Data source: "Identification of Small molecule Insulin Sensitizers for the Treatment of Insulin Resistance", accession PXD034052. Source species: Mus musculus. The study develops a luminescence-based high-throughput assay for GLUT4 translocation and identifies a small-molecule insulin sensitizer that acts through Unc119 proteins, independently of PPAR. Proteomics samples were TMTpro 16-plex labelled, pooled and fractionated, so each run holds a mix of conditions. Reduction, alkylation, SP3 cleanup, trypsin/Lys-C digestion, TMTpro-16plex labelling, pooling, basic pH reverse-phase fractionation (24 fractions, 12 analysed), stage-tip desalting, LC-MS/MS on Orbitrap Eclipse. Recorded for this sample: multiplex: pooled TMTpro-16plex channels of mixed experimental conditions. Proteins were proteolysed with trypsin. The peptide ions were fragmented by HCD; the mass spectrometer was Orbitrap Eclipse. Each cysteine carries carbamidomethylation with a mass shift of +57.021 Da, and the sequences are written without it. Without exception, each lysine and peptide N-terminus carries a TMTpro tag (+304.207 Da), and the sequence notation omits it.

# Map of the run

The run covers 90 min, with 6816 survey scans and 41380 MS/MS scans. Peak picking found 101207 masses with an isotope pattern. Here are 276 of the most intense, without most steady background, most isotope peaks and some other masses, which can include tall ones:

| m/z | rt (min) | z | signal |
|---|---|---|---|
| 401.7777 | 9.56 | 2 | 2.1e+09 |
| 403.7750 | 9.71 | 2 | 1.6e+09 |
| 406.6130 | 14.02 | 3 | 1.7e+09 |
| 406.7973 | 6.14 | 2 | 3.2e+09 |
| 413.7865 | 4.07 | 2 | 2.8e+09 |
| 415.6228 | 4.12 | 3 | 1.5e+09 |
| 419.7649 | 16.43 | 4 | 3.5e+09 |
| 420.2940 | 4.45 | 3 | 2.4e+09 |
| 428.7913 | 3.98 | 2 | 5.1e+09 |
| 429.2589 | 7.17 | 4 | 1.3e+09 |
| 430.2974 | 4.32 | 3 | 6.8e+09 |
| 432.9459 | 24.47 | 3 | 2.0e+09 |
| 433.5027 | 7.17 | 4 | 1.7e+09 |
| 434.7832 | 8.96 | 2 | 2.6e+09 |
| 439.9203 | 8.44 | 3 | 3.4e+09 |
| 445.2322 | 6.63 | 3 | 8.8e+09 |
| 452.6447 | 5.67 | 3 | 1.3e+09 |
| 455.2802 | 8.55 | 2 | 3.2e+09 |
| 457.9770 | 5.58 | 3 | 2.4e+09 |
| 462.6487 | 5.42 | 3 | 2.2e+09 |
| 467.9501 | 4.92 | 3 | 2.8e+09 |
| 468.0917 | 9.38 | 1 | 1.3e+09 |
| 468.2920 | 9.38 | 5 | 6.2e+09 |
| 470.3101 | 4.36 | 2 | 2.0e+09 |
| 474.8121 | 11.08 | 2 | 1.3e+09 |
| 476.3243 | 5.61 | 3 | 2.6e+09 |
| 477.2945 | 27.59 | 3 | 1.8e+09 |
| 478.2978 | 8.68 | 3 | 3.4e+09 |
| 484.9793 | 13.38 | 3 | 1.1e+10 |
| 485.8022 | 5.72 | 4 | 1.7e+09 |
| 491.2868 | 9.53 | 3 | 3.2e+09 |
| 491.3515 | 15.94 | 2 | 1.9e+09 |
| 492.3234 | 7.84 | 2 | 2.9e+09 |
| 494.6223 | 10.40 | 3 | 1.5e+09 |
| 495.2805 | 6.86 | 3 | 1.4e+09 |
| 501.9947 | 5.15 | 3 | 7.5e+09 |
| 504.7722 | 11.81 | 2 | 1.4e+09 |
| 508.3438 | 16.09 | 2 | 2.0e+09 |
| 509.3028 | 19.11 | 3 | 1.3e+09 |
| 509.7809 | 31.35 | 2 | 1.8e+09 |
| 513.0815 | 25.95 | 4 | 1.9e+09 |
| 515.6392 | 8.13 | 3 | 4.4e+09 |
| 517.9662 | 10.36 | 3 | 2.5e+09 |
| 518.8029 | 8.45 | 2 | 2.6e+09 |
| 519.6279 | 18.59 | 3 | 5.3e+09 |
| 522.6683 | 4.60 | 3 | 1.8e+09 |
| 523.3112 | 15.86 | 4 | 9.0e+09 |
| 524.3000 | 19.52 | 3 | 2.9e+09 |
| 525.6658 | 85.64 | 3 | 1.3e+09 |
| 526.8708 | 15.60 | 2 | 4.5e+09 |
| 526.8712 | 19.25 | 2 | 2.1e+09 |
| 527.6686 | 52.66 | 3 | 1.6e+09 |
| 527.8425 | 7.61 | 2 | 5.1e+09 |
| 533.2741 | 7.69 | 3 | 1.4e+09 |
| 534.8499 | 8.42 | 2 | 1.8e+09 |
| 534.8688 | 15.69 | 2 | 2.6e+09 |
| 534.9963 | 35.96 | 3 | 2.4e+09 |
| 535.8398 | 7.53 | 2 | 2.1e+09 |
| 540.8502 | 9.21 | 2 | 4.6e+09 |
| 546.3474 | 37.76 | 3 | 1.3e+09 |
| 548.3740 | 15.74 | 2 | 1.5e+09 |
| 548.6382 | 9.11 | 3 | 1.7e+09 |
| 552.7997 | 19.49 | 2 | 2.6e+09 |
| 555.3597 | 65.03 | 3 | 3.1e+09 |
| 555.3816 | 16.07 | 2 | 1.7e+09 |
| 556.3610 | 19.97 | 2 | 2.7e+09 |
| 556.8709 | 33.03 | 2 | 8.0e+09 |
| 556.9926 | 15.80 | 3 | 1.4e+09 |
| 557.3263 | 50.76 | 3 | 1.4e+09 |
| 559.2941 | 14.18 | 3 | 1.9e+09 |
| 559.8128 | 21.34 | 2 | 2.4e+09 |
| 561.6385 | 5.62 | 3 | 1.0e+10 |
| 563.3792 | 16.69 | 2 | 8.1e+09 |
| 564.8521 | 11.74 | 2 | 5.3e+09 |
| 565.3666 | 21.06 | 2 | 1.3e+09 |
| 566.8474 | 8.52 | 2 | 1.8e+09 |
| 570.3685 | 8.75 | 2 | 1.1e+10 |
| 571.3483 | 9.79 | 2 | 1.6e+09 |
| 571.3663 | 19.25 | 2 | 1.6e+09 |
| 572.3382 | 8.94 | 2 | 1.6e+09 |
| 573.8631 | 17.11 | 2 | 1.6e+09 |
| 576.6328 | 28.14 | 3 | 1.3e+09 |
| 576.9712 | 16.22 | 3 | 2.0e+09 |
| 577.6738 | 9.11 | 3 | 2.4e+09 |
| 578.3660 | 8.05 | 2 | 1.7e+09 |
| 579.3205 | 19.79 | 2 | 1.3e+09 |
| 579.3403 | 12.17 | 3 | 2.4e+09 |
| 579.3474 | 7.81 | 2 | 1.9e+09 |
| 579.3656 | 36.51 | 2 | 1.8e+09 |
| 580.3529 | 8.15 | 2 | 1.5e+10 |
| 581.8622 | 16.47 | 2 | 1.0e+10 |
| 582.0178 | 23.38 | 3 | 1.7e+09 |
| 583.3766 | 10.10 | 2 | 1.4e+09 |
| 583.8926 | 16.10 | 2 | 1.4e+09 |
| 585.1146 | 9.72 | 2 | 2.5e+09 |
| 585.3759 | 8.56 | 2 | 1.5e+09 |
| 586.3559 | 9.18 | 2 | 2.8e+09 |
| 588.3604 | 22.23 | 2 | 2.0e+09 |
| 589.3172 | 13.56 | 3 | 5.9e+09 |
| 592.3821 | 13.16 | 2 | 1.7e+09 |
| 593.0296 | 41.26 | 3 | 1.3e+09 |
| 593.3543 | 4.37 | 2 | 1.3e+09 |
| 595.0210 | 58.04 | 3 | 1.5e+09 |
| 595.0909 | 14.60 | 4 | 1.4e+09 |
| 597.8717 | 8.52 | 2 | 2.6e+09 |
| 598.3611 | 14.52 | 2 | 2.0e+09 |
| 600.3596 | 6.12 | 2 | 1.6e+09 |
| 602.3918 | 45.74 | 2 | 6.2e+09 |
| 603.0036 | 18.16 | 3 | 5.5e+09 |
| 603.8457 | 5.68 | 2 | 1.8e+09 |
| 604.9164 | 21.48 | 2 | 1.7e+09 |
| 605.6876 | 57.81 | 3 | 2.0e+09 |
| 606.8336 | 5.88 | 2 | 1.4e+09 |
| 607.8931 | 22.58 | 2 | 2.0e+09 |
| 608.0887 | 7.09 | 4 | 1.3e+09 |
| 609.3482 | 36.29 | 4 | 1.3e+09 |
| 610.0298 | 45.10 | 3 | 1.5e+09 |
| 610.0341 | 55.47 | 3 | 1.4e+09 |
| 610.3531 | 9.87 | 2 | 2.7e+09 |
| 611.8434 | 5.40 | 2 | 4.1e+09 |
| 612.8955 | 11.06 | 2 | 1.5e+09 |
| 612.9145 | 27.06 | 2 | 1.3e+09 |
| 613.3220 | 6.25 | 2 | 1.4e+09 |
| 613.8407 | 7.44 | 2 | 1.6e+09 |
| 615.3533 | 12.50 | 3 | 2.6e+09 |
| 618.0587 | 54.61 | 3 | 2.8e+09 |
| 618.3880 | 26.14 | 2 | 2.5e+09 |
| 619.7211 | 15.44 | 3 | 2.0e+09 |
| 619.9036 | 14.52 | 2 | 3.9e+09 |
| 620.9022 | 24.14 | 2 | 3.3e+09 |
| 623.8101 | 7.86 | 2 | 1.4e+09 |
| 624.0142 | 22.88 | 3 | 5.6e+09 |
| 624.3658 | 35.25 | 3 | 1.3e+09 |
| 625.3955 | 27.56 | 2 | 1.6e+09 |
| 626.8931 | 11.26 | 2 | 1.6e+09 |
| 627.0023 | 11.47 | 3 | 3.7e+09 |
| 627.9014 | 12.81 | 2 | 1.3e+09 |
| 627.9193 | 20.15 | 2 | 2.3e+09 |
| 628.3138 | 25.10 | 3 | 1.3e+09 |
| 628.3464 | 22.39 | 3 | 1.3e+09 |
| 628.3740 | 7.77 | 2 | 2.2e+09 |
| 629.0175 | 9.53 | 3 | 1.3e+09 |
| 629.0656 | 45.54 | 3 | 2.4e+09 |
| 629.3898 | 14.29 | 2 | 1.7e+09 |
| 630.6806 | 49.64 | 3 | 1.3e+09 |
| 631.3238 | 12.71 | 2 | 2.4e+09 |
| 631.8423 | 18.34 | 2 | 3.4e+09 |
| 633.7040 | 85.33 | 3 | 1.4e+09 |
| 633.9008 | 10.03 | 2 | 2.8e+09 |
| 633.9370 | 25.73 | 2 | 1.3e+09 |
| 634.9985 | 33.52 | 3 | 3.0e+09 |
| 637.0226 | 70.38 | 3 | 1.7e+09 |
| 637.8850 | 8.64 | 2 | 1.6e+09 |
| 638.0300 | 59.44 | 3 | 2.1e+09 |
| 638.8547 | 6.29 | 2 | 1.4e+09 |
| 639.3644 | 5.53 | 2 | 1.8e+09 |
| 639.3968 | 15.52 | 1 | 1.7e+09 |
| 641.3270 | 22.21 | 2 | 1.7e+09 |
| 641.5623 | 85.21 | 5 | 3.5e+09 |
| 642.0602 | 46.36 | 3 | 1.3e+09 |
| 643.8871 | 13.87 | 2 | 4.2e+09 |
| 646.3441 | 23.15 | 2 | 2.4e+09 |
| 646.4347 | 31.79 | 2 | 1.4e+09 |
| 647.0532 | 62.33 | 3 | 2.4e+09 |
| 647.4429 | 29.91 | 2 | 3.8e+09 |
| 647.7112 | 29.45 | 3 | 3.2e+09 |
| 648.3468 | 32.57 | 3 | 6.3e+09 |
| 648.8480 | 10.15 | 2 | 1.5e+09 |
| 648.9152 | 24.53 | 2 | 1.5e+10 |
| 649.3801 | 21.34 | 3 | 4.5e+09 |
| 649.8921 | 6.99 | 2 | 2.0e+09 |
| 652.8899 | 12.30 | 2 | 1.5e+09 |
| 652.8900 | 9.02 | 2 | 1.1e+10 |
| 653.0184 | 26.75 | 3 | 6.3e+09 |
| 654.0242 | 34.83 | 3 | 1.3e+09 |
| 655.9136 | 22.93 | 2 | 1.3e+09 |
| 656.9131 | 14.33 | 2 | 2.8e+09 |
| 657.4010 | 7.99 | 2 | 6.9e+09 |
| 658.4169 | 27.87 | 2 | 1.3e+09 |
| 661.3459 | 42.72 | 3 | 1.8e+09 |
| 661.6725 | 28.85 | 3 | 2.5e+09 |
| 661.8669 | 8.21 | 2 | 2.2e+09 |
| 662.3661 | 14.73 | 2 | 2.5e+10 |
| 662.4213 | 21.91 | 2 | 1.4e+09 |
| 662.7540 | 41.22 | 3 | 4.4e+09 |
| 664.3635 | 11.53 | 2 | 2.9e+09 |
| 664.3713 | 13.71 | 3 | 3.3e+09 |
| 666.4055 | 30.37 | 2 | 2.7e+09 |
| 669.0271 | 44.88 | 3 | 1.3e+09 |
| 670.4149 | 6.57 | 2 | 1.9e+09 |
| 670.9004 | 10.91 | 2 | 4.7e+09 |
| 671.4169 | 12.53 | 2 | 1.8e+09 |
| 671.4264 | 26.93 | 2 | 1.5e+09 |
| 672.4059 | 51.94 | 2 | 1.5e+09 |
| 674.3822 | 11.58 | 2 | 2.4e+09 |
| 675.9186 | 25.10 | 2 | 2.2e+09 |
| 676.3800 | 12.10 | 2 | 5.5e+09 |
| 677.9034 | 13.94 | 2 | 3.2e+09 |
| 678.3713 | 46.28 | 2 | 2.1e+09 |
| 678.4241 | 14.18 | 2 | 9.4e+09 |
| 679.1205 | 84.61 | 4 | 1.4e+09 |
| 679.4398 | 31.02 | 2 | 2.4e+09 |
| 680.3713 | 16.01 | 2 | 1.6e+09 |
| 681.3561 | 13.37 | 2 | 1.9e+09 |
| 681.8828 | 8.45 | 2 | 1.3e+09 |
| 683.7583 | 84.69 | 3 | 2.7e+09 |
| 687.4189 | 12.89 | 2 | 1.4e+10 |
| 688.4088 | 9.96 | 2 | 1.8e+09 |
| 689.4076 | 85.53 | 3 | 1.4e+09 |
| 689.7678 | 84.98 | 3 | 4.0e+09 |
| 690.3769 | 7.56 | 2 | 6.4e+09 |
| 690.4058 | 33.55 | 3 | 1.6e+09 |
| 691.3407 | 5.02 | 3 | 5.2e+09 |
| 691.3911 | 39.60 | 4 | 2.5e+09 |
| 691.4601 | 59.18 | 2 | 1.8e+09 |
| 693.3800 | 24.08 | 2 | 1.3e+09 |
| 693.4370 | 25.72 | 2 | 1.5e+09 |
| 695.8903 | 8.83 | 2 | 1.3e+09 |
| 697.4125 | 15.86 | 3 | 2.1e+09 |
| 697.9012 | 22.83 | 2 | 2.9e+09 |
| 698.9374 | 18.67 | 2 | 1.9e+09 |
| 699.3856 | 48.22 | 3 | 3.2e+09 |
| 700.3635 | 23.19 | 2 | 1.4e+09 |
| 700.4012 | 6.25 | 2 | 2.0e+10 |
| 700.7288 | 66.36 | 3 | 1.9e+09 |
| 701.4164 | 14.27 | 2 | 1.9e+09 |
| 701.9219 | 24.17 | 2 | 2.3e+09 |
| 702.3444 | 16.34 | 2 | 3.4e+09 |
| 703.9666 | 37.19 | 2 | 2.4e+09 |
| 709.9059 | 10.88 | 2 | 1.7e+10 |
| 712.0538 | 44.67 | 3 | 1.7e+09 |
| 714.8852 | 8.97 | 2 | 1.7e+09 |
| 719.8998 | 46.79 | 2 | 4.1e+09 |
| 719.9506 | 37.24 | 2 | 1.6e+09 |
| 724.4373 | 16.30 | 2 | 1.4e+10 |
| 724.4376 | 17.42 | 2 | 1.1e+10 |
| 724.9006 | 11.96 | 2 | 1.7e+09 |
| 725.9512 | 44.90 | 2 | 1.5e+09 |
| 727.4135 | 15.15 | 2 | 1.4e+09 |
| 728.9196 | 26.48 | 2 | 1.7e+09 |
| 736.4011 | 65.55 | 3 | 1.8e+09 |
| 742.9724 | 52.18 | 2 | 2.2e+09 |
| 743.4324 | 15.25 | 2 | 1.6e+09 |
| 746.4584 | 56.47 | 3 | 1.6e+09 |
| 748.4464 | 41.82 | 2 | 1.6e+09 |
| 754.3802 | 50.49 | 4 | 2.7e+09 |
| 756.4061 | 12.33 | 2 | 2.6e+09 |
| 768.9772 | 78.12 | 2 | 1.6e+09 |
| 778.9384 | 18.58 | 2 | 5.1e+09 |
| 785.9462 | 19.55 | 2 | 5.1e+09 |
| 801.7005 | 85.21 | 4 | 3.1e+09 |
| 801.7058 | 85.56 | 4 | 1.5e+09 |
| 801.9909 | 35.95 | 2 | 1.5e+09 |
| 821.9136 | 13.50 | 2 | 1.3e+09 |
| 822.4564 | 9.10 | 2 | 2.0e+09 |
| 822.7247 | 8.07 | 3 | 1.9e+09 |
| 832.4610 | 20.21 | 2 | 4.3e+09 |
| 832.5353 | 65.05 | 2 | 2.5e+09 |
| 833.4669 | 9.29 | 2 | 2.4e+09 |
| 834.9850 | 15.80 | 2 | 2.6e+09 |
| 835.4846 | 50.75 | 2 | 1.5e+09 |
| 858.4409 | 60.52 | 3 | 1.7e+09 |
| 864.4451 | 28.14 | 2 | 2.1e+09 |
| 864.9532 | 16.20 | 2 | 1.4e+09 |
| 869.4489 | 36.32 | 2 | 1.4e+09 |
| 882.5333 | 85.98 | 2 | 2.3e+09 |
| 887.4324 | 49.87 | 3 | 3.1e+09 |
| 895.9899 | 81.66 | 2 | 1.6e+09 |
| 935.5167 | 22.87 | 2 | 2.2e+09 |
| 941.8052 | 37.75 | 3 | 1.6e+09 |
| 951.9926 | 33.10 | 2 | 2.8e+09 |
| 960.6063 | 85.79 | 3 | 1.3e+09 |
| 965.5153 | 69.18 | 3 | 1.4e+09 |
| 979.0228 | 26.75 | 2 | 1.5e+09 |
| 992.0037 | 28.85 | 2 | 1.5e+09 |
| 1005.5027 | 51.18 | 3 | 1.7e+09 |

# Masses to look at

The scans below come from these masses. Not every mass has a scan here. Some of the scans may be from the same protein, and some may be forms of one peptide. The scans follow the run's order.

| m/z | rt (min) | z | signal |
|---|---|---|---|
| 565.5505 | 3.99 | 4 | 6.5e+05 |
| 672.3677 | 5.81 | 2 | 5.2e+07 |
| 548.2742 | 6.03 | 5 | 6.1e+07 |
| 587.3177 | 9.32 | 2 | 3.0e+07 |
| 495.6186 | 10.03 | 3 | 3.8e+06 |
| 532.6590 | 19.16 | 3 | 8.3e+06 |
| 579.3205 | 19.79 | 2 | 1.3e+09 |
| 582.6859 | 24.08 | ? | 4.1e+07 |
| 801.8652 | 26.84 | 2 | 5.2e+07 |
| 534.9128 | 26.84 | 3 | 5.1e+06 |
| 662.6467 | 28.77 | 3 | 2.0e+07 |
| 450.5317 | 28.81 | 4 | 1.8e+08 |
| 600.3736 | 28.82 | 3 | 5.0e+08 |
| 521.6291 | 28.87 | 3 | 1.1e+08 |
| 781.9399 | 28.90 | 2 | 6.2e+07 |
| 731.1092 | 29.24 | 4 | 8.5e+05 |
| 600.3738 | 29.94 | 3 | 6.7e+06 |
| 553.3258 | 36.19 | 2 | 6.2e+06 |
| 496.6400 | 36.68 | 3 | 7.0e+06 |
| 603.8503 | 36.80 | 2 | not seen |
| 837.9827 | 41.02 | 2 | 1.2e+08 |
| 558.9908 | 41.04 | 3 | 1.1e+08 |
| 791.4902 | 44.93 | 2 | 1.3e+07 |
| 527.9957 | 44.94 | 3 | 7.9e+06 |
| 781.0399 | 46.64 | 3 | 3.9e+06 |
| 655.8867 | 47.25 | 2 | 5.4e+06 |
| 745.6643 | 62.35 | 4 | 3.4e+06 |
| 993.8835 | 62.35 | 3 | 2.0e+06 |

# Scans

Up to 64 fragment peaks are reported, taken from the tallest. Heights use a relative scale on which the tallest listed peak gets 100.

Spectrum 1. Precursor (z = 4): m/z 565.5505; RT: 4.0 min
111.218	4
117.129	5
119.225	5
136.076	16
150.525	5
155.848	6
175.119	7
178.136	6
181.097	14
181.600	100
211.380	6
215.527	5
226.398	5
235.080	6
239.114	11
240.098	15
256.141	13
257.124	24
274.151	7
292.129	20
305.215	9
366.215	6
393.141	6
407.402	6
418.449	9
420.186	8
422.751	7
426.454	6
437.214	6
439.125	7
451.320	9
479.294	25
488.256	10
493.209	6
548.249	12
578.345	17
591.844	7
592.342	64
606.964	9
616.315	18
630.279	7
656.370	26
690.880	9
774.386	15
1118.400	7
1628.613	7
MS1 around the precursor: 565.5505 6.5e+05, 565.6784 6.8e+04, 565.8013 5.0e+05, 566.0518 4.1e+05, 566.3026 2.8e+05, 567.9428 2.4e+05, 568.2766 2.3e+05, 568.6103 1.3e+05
Leading candidate: ARPSQLPEQSSSAQQNAR, probable, 90%
Fragment assignments: y1 175.119 | intact tag 305.215 | b5^2 422.751 | b6^2 479.294 | y4 488.256 | b8^2 592.342 | y5 616.315 | b9^2 656.370 | b10-H2O^2 690.880 | y7 774.386

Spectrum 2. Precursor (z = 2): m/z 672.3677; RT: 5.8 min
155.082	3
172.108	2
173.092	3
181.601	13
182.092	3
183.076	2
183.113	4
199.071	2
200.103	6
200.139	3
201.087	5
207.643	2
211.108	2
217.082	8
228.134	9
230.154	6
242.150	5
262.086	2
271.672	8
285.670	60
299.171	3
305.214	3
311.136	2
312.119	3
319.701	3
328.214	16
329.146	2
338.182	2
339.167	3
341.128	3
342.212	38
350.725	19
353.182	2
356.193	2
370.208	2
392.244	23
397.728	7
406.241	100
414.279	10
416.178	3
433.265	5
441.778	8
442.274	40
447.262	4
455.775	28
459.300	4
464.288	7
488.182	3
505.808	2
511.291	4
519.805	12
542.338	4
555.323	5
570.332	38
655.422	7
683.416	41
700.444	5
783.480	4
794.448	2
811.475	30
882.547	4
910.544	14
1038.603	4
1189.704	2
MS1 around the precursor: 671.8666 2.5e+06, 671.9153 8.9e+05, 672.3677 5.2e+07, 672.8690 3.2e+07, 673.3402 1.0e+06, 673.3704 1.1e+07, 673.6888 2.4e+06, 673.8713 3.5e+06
Leading candidate: HQLQVQAES, secure, 99%
Fragment assignments: internal QA-CO 172.108 | internal AE-CO 173.092 | internal AE-H2O 183.076 | internal QA 200.103 | internal QV-CO 200.139 | internal AE 201.087 | y2-H2O 217.082 | internal QV 228.134 | internal QL 242.150 | internal VQA 299.171 | intact tag 305.214 | internal QAE-H2O 311.136 | internal QAE 329.146 | internal QVQ 356.193 | internal QLQ 370.208 | b4-NH3^2 397.728 | b4^2 406.241 | a1 414.279 | y4-H2O 416.178 | b1 442.274 | b5-NH3^2 447.262 | b5^2 455.775 | b6-NH3^2 511.291 | b6^2 519.805 | a2 542.338 | b7^2 555.323 | b2 570.332 | a3 655.422 | b3 683.416 | a4 783.480 | b4-NH3 794.448 | b4 811.475 | a5 882.547 | b5 910.544 | b6 1038.603

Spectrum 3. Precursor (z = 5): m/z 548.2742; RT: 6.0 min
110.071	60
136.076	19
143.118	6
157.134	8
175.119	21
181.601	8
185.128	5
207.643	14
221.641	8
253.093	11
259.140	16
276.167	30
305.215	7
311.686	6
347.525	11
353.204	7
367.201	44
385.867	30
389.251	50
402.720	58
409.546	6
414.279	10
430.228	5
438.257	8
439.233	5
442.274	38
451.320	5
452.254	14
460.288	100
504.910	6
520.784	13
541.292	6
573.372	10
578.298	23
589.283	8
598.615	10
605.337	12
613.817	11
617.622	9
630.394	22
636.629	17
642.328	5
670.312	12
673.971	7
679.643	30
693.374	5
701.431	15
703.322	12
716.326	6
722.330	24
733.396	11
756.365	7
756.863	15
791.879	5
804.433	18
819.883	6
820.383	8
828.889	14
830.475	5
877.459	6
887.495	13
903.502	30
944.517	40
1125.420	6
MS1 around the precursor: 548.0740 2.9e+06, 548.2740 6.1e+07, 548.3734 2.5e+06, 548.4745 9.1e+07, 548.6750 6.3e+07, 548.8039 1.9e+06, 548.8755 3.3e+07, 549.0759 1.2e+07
Leading candidate: HYQAVHDAGNDSGHGGEAGLALTR, secure, 99%
Fragment assignments: Imm-H 110.071 | Imm-Y 136.076 | internal LA-CO 157.134 | y1 175.119 | internal LA 185.128 | b1^2 221.641 | internal HD 253.093 | y2-NH3 259.140 | y2 276.167 | intact tag 305.215 | b6^3 347.525 | b3^2 367.201 | b7^3 385.867 | y3 389.251 | b4^2 402.720 | b8^3 409.546 | a1 414.279 | b1 442.274 | b5^2 452.254 | y4 460.288 | b11^3 504.910 | b6^2 520.784 | y11^2 541.292 | y5 573.372 | b7^2 578.298 | b14^3 598.615 | b2 605.337 | b8^2 613.817 | b15^3 617.622 | y6 630.394 | b16^3 636.629 | b9^2 642.328 | b17^3 679.643 | y7 701.431 | b18^3 703.322 | b19^3 722.330 | b3 733.396 | y16^2 756.365 | b11^2 756.863 | y17^2 791.879 | b4 804.433 | b13-H2O^2 819.883 | b13-NH3^2 820.383 | b13^2 828.889 | y8 830.475 | y9 887.495 | b5 903.502 | y10 944.517

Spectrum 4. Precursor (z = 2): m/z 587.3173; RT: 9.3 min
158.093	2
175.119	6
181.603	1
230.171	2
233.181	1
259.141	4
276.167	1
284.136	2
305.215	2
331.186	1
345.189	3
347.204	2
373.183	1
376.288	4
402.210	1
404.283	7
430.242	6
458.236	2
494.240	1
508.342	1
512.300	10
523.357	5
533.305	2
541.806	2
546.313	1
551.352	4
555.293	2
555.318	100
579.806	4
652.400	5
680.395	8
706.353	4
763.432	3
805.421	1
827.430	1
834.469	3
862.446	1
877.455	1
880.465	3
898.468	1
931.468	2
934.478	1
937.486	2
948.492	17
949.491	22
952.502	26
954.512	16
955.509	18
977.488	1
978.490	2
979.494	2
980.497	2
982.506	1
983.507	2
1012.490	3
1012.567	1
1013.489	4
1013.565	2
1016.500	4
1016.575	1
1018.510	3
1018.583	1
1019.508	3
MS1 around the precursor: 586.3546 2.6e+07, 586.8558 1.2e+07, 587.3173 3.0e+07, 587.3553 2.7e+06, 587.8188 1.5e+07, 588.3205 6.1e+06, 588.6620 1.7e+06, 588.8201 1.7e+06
Leading candidate: VFEM(+15.99)ATR, probable, 90%
Fragment assignments: y1-NH3 158.093 | y1 175.119 | y2-NH3 259.141 | y2 276.167 | intact tag 305.215 | y3 347.204 | a1 376.288 | b1 404.283 | y4-CH4SO 430.242 | y4 494.240 | a2 523.357 | b2 551.352 | precursor-CH4SO^2 555.318 | a3 652.400 | b3 680.395 | y6-CH4SO 706.353 | b4-CH4SO 763.432 | b4 827.430 | b5-CH4SO 834.469 | b5-H2O 880.465 | b5 898.468

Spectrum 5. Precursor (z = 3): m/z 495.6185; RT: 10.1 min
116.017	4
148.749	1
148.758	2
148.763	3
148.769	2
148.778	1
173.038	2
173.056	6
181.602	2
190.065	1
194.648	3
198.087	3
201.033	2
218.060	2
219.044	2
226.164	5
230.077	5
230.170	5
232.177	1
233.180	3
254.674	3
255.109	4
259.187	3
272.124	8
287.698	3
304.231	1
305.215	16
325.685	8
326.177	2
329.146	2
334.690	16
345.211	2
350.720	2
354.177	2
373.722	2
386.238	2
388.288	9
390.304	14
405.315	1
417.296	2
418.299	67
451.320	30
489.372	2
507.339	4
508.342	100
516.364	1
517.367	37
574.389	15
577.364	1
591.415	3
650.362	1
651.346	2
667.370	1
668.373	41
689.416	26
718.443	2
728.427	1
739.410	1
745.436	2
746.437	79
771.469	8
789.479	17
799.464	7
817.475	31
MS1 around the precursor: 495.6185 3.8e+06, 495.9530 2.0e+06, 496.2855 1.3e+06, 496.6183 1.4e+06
Leading candidate: IVGDGACGK, secure, 99%
Fragment assignments: internal GD 173.056 | internal CG-CO 190.065 | internal CG 218.060 | y1^2 226.164 | internal GDG 230.077 | y2^2 254.674 | internal VGD 272.124 | intact tag 305.215 | y3-NH3^2 326.177 | internal VGDG 329.146 | y3^2 334.690 | a1 390.304 | b1 418.299 | y1 451.320 | a2 489.372 | y2 508.342 | b2 517.367 | b3 574.389 | y3-H2O 650.362 | y3-NH3 651.346 | y3 668.373 | b4 689.416 | a5 718.443 | b5-H2O 728.427 | y4 739.410 | b5 746.437 | a6 789.479 | b6-H2O 799.464 | b6 817.475

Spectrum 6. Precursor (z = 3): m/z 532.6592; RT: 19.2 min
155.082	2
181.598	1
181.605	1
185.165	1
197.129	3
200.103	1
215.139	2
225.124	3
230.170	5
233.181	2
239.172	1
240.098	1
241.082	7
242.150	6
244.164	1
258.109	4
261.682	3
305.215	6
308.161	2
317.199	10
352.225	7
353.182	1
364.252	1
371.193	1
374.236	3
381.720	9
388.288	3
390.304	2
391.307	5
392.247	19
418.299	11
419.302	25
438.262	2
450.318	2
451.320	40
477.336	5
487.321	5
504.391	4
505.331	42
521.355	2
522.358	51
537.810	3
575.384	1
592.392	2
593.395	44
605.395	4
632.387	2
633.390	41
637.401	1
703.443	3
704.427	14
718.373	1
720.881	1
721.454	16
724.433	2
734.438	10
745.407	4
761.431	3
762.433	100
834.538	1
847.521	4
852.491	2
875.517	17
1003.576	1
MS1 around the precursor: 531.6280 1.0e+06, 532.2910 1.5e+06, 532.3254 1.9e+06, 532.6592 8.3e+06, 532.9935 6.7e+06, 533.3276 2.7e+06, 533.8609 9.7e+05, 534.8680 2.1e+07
Leading candidate: SIQELQAAK, secure, 99%
Fragment assignments: internal QA 200.103 | internal QE-H2O 240.098 | internal IQ 242.150 | internal QE 258.109 | y2^2 261.682 | intact tag 305.215 | internal IQE-H2O 353.182 | a1 364.252 | internal IQE 371.193 | b1 392.247 | y1 451.320 | a2 477.336 | b2-H2O 487.321 | b2 505.331 | y2 522.358 | y7-NH3^2 537.810 | y3-H2O 575.384 | y3 593.395 | a3 605.395 | b3 633.390 | y4-H2O 703.443 | y4-NH3 704.427 | y4 721.454 | a4 734.438 | b4-NH3 745.407 | b4 762.433 | y5 834.538 | a5 847.521 | b5 875.517 | b6 1003.576

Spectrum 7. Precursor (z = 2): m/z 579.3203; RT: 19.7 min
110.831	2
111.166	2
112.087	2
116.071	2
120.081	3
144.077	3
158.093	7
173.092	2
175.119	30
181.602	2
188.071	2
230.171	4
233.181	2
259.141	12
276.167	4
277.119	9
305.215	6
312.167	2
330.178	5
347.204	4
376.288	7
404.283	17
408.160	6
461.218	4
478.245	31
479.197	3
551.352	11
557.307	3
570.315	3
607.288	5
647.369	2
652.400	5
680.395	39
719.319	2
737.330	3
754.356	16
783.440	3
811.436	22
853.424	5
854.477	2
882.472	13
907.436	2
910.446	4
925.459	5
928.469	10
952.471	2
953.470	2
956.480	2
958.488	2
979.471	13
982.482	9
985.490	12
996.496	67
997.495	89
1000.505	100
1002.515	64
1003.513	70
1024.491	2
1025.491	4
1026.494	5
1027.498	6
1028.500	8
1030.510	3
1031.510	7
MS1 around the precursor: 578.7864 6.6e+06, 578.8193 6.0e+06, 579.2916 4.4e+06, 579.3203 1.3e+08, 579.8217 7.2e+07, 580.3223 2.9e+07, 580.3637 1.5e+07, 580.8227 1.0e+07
Compared with scan 4, this peptide measures about 15.99 Da lighter. The peaks in common include that scan's b1, b2, b3, y1, y2 and y3. Moved by the same mass: that scan's b4 to 811.436, b5 to 882.472, y4 to 478.245.
Leading candidate: VFEMATR, secure, 99%
Fragment assignments: Imm-R-NH3 112.087 | Imm-F 120.081 | y1-NH3 158.093 | y1 175.119 | y2-NH3 259.141 | y2 276.167 | intact tag 305.215 | y3-NH3 330.178 | y3 347.204 | a1 376.288 | b1 404.283 | internal FEM 408.160 | y4-NH3 461.218 | y4 478.245 | internal FEMA 479.197 | b2 551.352 | precursor-H2O^2 570.315 | y5 607.288 | a3 652.400 | b3 680.395 | y6-NH3 737.330 | y6 754.356 | a4 783.440 | b4 811.436 | a5 854.477 | b5 882.472

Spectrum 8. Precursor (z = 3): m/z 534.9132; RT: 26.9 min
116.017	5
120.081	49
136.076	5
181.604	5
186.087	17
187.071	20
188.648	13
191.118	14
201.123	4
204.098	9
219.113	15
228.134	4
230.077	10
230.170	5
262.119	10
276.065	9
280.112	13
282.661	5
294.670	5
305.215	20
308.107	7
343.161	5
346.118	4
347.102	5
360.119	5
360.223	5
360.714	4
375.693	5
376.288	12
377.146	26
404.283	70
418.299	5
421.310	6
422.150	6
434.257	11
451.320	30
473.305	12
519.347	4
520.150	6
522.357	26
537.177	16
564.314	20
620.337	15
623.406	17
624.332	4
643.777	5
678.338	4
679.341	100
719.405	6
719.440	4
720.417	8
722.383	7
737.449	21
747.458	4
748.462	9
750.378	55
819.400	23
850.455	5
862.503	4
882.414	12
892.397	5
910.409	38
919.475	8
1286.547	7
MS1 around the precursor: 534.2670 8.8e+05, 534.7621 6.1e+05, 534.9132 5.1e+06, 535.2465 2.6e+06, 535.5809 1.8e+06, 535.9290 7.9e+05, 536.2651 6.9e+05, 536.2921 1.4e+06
Leading candidate: VCDACFNDLQG, secure, 99%
Fragment assignments: Imm-F 120.081 | y2-H2O 186.087 | y2-NH3 187.071 | y2 204.098 | internal ND 230.077 | internal FN 262.119 | internal CD 276.065 | internal CF-CO 280.112 | intact tag 305.215 | internal CF 308.107 | internal NDL 343.161 | internal CDA 347.102 | a1 376.288 | internal FND 377.146 | b1 404.283 | internal CFN 422.150 | internal CFND 537.177 | b2 564.314 | b3 679.341 | a4 722.383 | b4 750.378 | a5 882.414 | b5-H2O 892.397 | b5 910.409 | b8 1286.547

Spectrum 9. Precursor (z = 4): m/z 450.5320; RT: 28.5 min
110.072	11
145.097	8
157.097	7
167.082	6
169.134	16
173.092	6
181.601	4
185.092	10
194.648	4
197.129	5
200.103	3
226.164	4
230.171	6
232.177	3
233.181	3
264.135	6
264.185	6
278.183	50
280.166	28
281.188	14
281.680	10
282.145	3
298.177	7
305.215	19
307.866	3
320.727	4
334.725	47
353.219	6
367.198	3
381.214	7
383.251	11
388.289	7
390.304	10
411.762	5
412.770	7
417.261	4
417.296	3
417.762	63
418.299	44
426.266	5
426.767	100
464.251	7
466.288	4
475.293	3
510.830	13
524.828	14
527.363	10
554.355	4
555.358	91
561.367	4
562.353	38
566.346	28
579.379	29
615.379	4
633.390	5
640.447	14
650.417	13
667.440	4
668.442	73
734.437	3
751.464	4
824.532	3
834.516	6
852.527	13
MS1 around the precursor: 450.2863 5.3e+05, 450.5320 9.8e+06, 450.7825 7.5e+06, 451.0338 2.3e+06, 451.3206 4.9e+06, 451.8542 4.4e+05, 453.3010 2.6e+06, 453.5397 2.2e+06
Leading candidate: IHLPGSSAPLAK, probable, 90%
Fragment assignments: Imm-H 110.072 | y1^2 226.164 | b2^2 278.183 | intact tag 305.215 | b3^2 334.725 | internal APLA 353.219 | b4^2 383.251 | a1 390.304 | b5^2 411.762 | b1 418.299 | a2 527.363 | b2 555.358 | a3 640.447 | b3 668.442

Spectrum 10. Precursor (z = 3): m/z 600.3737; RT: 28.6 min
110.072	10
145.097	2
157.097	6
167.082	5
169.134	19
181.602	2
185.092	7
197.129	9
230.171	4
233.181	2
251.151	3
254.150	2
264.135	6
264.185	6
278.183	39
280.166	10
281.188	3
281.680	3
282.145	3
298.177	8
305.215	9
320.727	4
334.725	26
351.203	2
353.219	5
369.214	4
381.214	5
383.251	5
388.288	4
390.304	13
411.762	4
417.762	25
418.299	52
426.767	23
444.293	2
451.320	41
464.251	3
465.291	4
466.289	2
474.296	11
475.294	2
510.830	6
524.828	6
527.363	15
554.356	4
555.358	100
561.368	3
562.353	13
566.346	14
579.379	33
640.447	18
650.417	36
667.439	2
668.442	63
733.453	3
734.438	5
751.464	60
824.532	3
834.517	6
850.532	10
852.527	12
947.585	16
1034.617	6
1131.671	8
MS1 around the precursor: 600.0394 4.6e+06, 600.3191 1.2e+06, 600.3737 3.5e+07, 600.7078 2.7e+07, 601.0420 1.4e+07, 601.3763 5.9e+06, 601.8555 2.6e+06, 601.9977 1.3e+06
Same neutral mass as scan 9, at another charge and at about the same time. Recurring here: that scan's b1, b2, b2^2, b3, b3^2, b4^2 and b5^2.
Leading candidate: IHLPGSSAPLAK, secure, 99%
Fragment assignments: Imm-H 110.072 | internal HL 251.151 | b2^2 278.183 | intact tag 305.215 | b3^2 334.725 | internal APLA 353.219 | internal SAPL 369.214 | b4^2 383.251 | a1 390.304 | b5^2 411.762 | b1 418.299 | y1 451.320 | a2 527.363 | b2 555.358 | a3 640.447 | b3 668.442 | y8 1034.617 | y9 1131.671

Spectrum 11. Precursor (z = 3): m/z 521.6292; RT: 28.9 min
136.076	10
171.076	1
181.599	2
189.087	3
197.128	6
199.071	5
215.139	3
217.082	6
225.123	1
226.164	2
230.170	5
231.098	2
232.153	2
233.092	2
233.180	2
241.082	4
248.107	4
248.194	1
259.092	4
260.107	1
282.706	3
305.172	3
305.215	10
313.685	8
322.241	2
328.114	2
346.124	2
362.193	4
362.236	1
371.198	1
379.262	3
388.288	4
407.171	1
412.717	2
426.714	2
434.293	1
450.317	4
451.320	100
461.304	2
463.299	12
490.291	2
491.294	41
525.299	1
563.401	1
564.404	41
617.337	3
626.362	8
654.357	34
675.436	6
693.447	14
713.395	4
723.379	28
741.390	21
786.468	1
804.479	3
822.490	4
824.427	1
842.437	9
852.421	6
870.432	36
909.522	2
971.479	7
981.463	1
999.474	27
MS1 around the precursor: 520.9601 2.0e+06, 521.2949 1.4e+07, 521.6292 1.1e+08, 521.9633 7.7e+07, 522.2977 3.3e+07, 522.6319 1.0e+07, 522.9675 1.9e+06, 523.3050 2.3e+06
Leading candidate: WYSEELK, secure, 99%
Fragment assignments: Imm-Y 136.076 | internal SE-CO 189.087 | internal SE-H2O 199.071 | internal SE 217.082 | y1^2 226.164 | internal EE-CO 231.098 | internal EE-H2O 241.082 | internal EE 259.092 | y2^2 282.706 | intact tag 305.215 | internal SEE-H2O 328.114 | internal SEE 346.124 | y1-NH3 434.293 | y1 451.320 | a1 463.299 | b1 491.294 | y2 564.404 | a2 626.362 | b2 654.357 | y3-H2O 675.436 | y3 693.447 | a3 713.395 | b3-H2O 723.379 | b3 741.390 | y4-H2O 804.479 | y4 822.490 | a4 842.437 | b4-H2O 852.421 | b4 870.432 | y5 909.522 | a5 971.479 | b5-H2O 981.463 | b5 999.474

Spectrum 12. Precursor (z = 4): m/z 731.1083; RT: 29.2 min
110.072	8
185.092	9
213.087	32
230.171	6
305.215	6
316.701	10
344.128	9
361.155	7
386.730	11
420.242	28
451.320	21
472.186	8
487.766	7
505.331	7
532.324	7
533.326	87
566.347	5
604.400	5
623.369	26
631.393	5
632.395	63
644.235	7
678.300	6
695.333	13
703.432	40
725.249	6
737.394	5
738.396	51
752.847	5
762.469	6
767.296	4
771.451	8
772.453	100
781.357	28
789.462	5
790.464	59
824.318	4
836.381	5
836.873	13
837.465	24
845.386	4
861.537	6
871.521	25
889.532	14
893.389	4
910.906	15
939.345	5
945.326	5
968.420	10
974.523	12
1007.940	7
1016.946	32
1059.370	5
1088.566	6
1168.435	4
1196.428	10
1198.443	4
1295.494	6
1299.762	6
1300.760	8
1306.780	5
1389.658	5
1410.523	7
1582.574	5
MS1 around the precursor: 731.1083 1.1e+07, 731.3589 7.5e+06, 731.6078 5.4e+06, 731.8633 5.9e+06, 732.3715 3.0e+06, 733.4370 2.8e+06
Leading candidate: DLVASVPDMQGDGEDNHVDGDK, secure, 99%
Fragment assignments: Imm-H 110.072 | internal PD-CO 185.092 | internal PD 213.087 | intact tag 305.215 | internal PDM 344.128 | b1 420.242 | y1 451.320 | internal PDMQ 472.186 | y6^2 487.766 | a2 505.331 | b2 533.326 | y2 566.347 | a3 604.400 | y3 623.369 | b3 632.395 | internal PDMQGD 644.235 | y16^3 678.300 | y10^2 695.333 | b4 703.432 | y4 738.396 | y11^2 752.847 | a5 762.469 | b5-H2O 772.453 | y12^2 781.357 | b5 790.464 | y13-H2O^2 836.381 | y13-NH3^2 836.873 | y5 837.465 | y13^2 845.386 | a6 861.537 | b6-H2O 871.521 | b6 889.532 | y14^2 910.906 | y15^2 968.420 | y6 974.523 | y16-H2O^2 1007.940 | y16^2 1016.946 | y7 1088.566 | y10 1389.658

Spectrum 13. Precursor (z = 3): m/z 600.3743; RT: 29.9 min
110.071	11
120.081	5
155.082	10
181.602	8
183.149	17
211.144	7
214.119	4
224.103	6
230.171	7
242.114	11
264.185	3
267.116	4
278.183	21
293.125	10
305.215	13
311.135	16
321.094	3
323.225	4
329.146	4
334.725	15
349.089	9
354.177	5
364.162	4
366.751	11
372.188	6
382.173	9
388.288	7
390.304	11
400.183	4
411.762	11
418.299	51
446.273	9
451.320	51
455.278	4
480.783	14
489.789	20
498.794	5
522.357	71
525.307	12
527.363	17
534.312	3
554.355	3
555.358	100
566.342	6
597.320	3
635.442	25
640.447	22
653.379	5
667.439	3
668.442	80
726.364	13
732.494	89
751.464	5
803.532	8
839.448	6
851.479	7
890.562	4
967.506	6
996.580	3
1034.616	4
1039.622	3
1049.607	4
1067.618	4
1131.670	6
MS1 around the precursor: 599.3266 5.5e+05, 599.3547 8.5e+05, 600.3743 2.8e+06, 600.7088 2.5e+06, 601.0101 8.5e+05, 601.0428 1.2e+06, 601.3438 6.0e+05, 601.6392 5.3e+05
The same precursor as scan 10. The peaks in common include that scan's b2, b2^2, b3, b3^2, b5^2, y1, y8 and y9.
Leading candidate: IHLPGSSAPLAK, secure, 99%
Fragment assignments: Imm-H 110.071 | internal PG 155.082 | internal LP-CO 183.149 | internal LP 211.144 | internal PGS-H2O 224.103 | internal PGS 242.114 | b2^2 278.183 | intact tag 305.215 | internal PGSS 329.146 | b3^2 334.725 | y4^2 366.751 | a1 390.304 | internal PGSSA 400.183 | b5^2 411.762 | b1 418.299 | b6-H2O^2 446.273 | y1 451.320 | b6^2 455.278 | y7-NH3^2 480.783 | b7-H2O^2 489.789 | b7^2 498.794 | y2 522.357 | b8-H2O^2 525.307 | a2 527.363 | b8^2 534.312 | b2 555.358 | y9^2 566.342 | y3 635.442 | a3 640.447 | b3 668.442 | y4 732.494 | y5 803.532 | y6 890.562 | b7 996.580 | y8 1034.616 | a8 1039.622 | b8-H2O 1049.607 | b8 1067.618 | y9 1131.670

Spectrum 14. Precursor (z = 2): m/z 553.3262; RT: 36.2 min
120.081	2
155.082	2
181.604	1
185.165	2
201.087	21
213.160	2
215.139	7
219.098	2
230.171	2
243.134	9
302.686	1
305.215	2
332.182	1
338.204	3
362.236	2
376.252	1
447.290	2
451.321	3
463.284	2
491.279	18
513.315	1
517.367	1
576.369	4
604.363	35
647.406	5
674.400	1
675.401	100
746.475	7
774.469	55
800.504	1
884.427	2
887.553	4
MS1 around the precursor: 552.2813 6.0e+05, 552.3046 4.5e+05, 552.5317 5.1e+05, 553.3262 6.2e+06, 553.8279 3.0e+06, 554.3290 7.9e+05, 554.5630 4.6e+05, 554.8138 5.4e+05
Leading candidate: GEIAVLEA, secure, 99%
Fragment assignments: internal VL-CO 185.165 | y2-H2O 201.087 | internal VL 213.160 | internal EI-CO 215.139 | y2 219.098 | internal EI 243.134 | intact tag 305.215 | y3 332.182 | b1 362.236 | a2 463.284 | b2 491.279 | a3 576.369 | b3 604.363 | a4 647.406 | b4 675.401 | a5 746.475 | b5 774.469 | b6 887.553

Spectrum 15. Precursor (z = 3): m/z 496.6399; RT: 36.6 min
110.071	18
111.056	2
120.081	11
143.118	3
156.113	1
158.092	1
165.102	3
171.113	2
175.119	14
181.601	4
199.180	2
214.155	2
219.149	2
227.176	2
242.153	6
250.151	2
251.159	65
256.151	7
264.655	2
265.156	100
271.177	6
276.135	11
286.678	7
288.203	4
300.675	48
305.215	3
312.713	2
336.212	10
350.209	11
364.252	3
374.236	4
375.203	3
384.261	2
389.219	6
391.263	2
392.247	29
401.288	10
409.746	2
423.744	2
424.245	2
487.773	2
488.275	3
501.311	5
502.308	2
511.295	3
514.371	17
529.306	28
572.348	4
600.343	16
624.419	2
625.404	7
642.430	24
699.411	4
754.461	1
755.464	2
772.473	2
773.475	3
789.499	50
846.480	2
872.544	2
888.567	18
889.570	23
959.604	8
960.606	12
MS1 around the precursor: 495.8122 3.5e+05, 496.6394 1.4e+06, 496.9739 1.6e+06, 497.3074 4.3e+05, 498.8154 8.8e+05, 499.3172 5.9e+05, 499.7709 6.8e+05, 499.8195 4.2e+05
Leading candidate: SHAVFQIILR, secure, 99%
Fragment assignments: Imm-H 110.071 | Imm-F 120.081 | internal AV-CO 143.118 | y1-NH3 158.092 | internal AV 171.113 | y1 175.119 | internal II-CO 199.180 | internal II 227.176 | b2-H2O^2 256.151 | b2^2 265.156 | y2-NH3 271.177 | internal FQ 276.135 | y2 288.203 | b3^2 300.675 | intact tag 305.215 | b4^2 350.209 | a1 364.252 | internal VFQ 375.203 | y3-NH3 384.261 | internal FQI 389.219 | b1 392.247 | y3 401.288 | b5^2 423.744 | b5^2 iso1 424.245 | b6^2 487.773 | a2 501.311 | b2-H2O 511.295 | y4 514.371 | b2 529.306 | a3 572.348 | b3 600.343 | y5-NH3 625.404 | y5 642.430 | b4 699.411 | y6-NH3 772.473 | y6 789.499 | b5 846.480 | y7 888.567 | y8 959.604

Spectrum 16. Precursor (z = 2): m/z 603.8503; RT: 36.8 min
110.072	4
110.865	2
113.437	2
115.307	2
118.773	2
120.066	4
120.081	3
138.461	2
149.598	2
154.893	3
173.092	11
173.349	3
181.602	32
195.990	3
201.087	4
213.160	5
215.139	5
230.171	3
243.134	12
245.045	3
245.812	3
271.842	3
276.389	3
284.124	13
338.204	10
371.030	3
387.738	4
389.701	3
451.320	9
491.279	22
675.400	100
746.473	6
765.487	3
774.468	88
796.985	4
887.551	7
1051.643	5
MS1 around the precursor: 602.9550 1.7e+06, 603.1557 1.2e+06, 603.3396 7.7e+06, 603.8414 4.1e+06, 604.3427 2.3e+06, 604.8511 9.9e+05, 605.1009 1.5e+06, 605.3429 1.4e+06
Compared with scan 14, the neutral mass is about 101.05 Da heavier. Shared peaks include that scan's b2, b4, b5 and b6.
Leading candidate: GEIAVLEAT, secure, 99%
Fragment assignments: y1 120.066 | y2-H2O 173.092 | internal EA 201.087 | internal VL 213.160 | internal EI-CO 215.139 | internal EI 243.134 | b2 491.279 | b4 675.400 | a5 746.473 | b5 774.468 | b6 887.551

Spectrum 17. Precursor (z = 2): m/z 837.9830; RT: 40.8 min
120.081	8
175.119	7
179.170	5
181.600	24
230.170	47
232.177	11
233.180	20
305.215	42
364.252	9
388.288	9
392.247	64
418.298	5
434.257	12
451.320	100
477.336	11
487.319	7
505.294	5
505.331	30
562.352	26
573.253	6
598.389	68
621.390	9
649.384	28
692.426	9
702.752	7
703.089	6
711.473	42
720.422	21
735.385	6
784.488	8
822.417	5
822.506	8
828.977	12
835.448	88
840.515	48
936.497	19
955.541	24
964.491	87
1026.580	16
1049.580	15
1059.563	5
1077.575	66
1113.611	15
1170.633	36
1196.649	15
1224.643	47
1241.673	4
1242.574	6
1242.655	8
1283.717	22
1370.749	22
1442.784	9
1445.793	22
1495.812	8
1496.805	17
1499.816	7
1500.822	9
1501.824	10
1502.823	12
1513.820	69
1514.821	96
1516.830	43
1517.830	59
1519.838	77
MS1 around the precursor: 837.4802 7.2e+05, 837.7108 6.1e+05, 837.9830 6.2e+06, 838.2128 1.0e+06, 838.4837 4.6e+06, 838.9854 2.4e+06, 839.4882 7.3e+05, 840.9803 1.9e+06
Leading candidate: SLGSADELFK, secure, 99%
Fragment assignments: Imm-F 120.081 | intact tag 305.215 | a1 364.252 | b1 392.247 | y1 451.320 | a2 477.336 | b2-H2O 487.319 | b2 505.331 | b3 562.352 | y2 598.389 | a4 621.390 | b4 649.384 | a5 692.426 | y3 711.473 | b5 720.422 | y4-H2O 822.506 | precursor-H2O^2 828.977 | b6 835.448 | y4 840.515 | a7 936.497 | y5 955.541 | b7 964.491 | y6 1026.580 | a8 1049.580 | b8-H2O 1059.563 | b8 1077.575 | y7 1113.611 | y8 1170.633 | a9 1196.649 | b9 1224.643 | y9 1283.717

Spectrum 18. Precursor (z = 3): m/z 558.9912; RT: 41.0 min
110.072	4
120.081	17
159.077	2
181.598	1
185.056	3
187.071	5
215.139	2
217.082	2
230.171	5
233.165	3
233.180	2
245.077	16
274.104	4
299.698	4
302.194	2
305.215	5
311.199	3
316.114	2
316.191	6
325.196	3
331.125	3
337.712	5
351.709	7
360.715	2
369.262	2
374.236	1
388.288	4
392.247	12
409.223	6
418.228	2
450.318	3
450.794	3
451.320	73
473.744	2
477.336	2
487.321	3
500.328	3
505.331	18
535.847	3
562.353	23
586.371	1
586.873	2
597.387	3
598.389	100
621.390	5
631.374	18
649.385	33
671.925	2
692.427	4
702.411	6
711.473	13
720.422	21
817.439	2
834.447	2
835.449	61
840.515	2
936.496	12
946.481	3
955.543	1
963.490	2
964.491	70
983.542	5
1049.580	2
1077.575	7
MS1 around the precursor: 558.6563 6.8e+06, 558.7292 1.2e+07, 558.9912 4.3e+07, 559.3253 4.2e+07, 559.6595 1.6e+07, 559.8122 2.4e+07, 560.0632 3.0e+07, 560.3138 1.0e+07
Same neutral mass as scan 17, in a different charge state and at about the same time. The peaks in common include that scan's b6, b7, b8, y1, y2, y3, y4 and y5.
Leading candidate: SLGSADELFK, secure, 99%
Fragment assignments: Imm-F 120.081 | internal SA 159.077 | internal AD 187.071 | internal DE-CO 217.082 | internal DE 245.077 | internal SAD 274.104 | y2^2 299.698 | intact tag 305.215 | internal ADE 316.114 | internal GSAD 331.125 | b1 392.247 | y1 451.320 | a2 477.336 | b2-H2O 487.321 | b2 505.331 | b3 562.353 | y2 598.389 | a4 621.390 | b4-H2O 631.374 | b4 649.385 | a5 692.427 | b5-H2O 702.411 | y3 711.473 | b5 720.422 | b6-H2O 817.439 | b6 835.449 | y4 840.515 | a7 936.496 | b7-H2O 946.481 | y5 955.543 | b7 964.491 | a8 1049.580 | b8 1077.575

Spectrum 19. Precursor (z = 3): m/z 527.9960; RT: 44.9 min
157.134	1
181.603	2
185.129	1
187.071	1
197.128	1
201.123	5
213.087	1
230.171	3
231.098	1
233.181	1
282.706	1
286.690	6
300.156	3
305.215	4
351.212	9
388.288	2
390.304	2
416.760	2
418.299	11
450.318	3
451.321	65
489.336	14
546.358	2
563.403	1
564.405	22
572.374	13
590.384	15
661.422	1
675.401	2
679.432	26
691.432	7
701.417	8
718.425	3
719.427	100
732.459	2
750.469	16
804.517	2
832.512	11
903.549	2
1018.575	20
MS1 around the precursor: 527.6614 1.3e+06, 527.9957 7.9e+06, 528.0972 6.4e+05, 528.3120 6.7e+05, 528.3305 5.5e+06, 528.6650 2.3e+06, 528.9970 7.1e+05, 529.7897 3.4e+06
Leading candidate: LATEIADIK, secure, 99%
Fragment assignments: internal IA-CO 157.134 | internal IA 185.129 | internal AD 187.071 | internal TE-H2O 213.087 | internal TE 231.098 | y2^2 282.706 | internal IAD 300.156 | intact tag 305.215 | a1 390.304 | b1 418.299 | y1 451.321 | b2 489.336 | y2 564.405 | b3-H2O 572.374 | b3 590.384 | y3-H2O 661.422 | y3 679.432 | a4 691.432 | b4-H2O 701.417 | b4 719.427 | y4-H2O 732.459 | y4 750.469 | a5 804.517 | b5 832.512 | b6 903.549 | b7 1018.575

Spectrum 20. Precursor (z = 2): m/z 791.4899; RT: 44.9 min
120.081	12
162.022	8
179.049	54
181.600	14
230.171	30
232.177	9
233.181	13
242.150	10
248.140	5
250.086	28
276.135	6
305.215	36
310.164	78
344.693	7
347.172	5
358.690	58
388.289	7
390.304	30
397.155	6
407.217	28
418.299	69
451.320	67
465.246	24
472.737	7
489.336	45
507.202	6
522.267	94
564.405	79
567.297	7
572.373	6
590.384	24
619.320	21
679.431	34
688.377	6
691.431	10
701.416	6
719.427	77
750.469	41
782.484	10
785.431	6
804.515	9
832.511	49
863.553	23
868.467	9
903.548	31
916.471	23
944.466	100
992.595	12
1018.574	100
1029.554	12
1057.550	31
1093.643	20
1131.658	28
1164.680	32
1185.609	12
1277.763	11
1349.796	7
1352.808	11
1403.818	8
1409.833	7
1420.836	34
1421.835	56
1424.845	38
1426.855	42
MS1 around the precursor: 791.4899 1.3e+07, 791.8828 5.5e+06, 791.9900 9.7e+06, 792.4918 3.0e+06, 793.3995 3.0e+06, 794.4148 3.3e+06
Same neutral mass as scan 19, at another charge and at about the same time. Recurring here: that scan's b4, b5, b6, b7, y1, y2, y3 and y4.
Leading candidate: LATEIADIK, secure, 99%
Fragment assignments: intact tag 305.215 | a1 390.304 | b1 418.299 | y1 451.320 | b2 489.336 | y2 564.405 | b3-H2O 572.373 | b3 590.384 | y3 679.431 | a4 691.431 | b4-H2O 701.416 | b4 719.427 | y4 750.469 | precursor-H2O^2 782.484 | a5 804.515 | b5 832.511 | y5 863.553 | b6 903.548 | y6 992.595 | b7 1018.574 | y7 1093.643 | b8 1131.658 | y8 1164.680

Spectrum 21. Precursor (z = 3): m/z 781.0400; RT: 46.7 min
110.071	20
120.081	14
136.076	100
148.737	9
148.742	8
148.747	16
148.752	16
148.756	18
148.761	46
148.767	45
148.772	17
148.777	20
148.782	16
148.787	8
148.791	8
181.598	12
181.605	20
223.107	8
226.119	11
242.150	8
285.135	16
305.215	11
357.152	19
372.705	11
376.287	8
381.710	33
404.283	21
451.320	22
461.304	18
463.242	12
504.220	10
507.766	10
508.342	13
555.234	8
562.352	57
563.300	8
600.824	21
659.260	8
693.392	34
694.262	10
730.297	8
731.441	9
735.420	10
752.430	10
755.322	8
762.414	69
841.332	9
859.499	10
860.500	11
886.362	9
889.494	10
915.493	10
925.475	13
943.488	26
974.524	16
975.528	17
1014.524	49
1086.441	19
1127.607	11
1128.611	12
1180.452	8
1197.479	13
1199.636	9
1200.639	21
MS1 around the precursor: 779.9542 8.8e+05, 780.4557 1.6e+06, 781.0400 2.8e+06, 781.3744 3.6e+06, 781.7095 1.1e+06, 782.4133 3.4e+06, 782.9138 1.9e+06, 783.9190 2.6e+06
Leading candidate: VGTMSYALQAEMNHFHSN, secure, 99%
Fragment assignments: Imm-H 110.071 | Imm-F 120.081 | Imm-Y 136.076 | internal LQ 242.150 | internal HF 285.135 | intact tag 305.215 | y3 357.152 | a1 376.287 | b1 404.283 | b2 461.304 | y4 504.220 | b3 562.352 | b4 693.392 | y6 755.322 | b5-H2O 762.414 | y7 886.362 | a6 915.493 | b6-H2O 925.475 | b6 943.488 | b7 1014.524 | y9 1086.441 | b8 1127.607 | b8 iso1 1128.611 | y10-NH3 1197.479

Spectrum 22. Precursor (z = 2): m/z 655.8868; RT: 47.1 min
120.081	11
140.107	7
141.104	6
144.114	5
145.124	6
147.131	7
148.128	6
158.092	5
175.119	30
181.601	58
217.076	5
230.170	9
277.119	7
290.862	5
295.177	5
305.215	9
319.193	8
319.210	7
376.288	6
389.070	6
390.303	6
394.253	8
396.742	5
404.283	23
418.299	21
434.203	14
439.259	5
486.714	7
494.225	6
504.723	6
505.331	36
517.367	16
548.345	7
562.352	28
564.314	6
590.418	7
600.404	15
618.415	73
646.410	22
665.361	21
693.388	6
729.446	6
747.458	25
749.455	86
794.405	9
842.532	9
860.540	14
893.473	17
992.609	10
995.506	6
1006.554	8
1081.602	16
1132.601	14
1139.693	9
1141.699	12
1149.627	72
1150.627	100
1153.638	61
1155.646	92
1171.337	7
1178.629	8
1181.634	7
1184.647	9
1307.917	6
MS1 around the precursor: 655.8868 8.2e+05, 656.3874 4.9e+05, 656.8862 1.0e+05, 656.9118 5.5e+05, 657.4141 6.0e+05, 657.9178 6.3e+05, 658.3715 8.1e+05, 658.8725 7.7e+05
Leading candidate: LVETIFER, secure, 99%
Fragment assignments: Imm-F 120.081 | y1-NH3 158.092 | y1 175.119 | intact tag 305.215 | a1 390.303 | b1 418.299 | y3-NH3 434.203 | b2 517.367 | y4 564.314 | a3 618.415 | b3 646.410 | y5 665.361 | b4-H2O 729.446 | b4 747.458 | y6 794.405 | b5-H2O 842.532 | b5 860.540 | y7 893.473

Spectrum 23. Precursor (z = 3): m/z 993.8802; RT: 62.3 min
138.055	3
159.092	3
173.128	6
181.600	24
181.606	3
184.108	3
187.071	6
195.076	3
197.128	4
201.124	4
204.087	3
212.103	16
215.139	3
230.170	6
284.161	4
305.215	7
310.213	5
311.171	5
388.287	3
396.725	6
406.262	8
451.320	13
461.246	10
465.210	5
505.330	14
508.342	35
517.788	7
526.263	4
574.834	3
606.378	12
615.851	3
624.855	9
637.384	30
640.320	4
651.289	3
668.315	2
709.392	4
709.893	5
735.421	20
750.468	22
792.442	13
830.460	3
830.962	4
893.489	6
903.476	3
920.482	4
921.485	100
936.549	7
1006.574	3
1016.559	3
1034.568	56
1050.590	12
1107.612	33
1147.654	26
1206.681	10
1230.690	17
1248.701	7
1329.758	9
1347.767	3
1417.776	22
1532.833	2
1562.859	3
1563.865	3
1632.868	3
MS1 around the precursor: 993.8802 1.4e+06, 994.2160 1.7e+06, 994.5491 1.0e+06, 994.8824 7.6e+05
Leading candidate: TVTEGEIITVTNPNVGGGWLEGK, secure, 99%
Fragment assignments: Imm-W 159.092 | internal VT-CO 173.128 | internal NP-CO 184.108 | internal EG 187.071 | internal IT-H2O 197.128 | internal VT 201.124 | internal NP 212.103 | internal IT 215.139 | intact tag 305.215 | internal PNV 311.171 | b1 406.262 | y1 451.320 | b2 505.330 | y2 508.342 | b3 606.378 | y3 637.384 | y11^2 709.392 | y11^2 iso1 709.893 | b4 735.421 | y4 750.468 | b5 792.442 | a6 893.489 | b6-H2O 903.476 | b6 921.485 | y5 936.549 | a7 1006.574 | b7-H2O 1016.559 | b7 1034.568 | y7 1050.590 | y8 1107.612 | b8 1147.654 | y9 1206.681 | b9-H2O 1230.690 | b9 1248.701 | b10-H2O 1329.758 | b10 1347.767 | y11 1417.776 | b12 1562.859 | b12 iso1 1563.865 | y13 1632.868

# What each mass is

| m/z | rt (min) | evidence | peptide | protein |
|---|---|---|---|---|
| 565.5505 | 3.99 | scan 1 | ARPSQLPEQSSSAQQNAR | Kif2a |
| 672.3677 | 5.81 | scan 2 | HQLQVQAES | Eea1 |
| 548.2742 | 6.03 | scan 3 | HYQAVHDAGNDSGHGGEAGLALTR | Eea1 |
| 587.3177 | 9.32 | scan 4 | VFEM(+15.99)ATR | Rhoa (or a close relative) |
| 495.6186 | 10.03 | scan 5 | IVGDGACGK | Rhoa (or a close relative) |
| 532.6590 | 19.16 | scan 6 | SIQELQAAK | Eea1 |
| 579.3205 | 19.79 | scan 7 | VFEMATR | Rhoa (or a close relative) |
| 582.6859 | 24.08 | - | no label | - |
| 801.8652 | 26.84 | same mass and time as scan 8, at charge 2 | VCDACFNDLQG | Eea1 |
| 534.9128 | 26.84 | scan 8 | VCDACFNDLQG | Eea1 |
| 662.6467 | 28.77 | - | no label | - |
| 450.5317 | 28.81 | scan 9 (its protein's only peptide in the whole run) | IHLPGSSAPLAK | Fkbpl (rests on one peptide) |
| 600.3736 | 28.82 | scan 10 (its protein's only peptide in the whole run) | IHLPGSSAPLAK | Fkbpl (rests on one peptide) |
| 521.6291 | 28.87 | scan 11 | WYSEELK | Eea1 |
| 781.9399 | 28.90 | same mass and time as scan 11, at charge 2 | WYSEELK | Eea1 |
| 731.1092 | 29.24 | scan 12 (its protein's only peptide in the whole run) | DLVASVPDMQGDGEDNHVDGDK | Drap1 (rests on one peptide) |
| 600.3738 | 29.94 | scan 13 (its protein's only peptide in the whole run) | IHLPGSSAPLAK | Fkbpl (rests on one peptide) |
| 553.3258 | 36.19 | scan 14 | GEIAVLEA | Eea1 |
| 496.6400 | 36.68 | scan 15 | SHAVFQIILR | Kif2a (or a close relative) |
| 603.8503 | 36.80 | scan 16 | GEIAVLEAT | Eea1 |
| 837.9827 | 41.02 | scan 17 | SLGSADELFK | Eea1 |
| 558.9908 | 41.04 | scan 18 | SLGSADELFK | Eea1 |
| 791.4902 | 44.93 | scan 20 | LATEIADIK | Eea1 |
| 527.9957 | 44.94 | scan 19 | LATEIADIK | Eea1 |
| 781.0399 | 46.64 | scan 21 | VGTMSYALQAEMNHFHSN | Snx9 |
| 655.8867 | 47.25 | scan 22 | LVETIFER | Kif2a (or a close relative) |
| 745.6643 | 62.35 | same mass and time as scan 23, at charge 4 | TVTEGEIITVTNPNVGGGWLEGK | Snx9 |
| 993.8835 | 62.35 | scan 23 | TVTEGEIITVTNPNVGGGWLEGK | Snx9 |

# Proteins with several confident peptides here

- Scans 1, 15 and 22: 3 peptides of Isoform 2 of Kinesin-like protein KIF2A (Kif2a, P28740-2). These scans cover residues 90-107, 250-257 and 388-397 of its 659 residues. 2 of the peptides could also come from a close relative.
- Scans 2, 3, 6, 8, 11, 14, 16, 17, 18, 19 and 20: 9 peptides of Early endosome antigen 1 (Eea1, Q8BL66). These scans cover residues 49-82, 104-110, 168-176, 899-907, 1076-1084, 1276-1284 and 1401-1411 of its 1411 residues.
- Scans 4, 5 and 7: 2 peptides of Transforming protein RhoA (Rhoa, Q9QUI0). These scans cover residues 10-18 and 170-176 of its 193 residues. Each could also come from a close relative.
- Scans 21 and 23: 2 peptides of Sorting nexin-9 (Snx9, Q91VH2). These scans cover residues 21-43 and 541-558 of its 595 residues.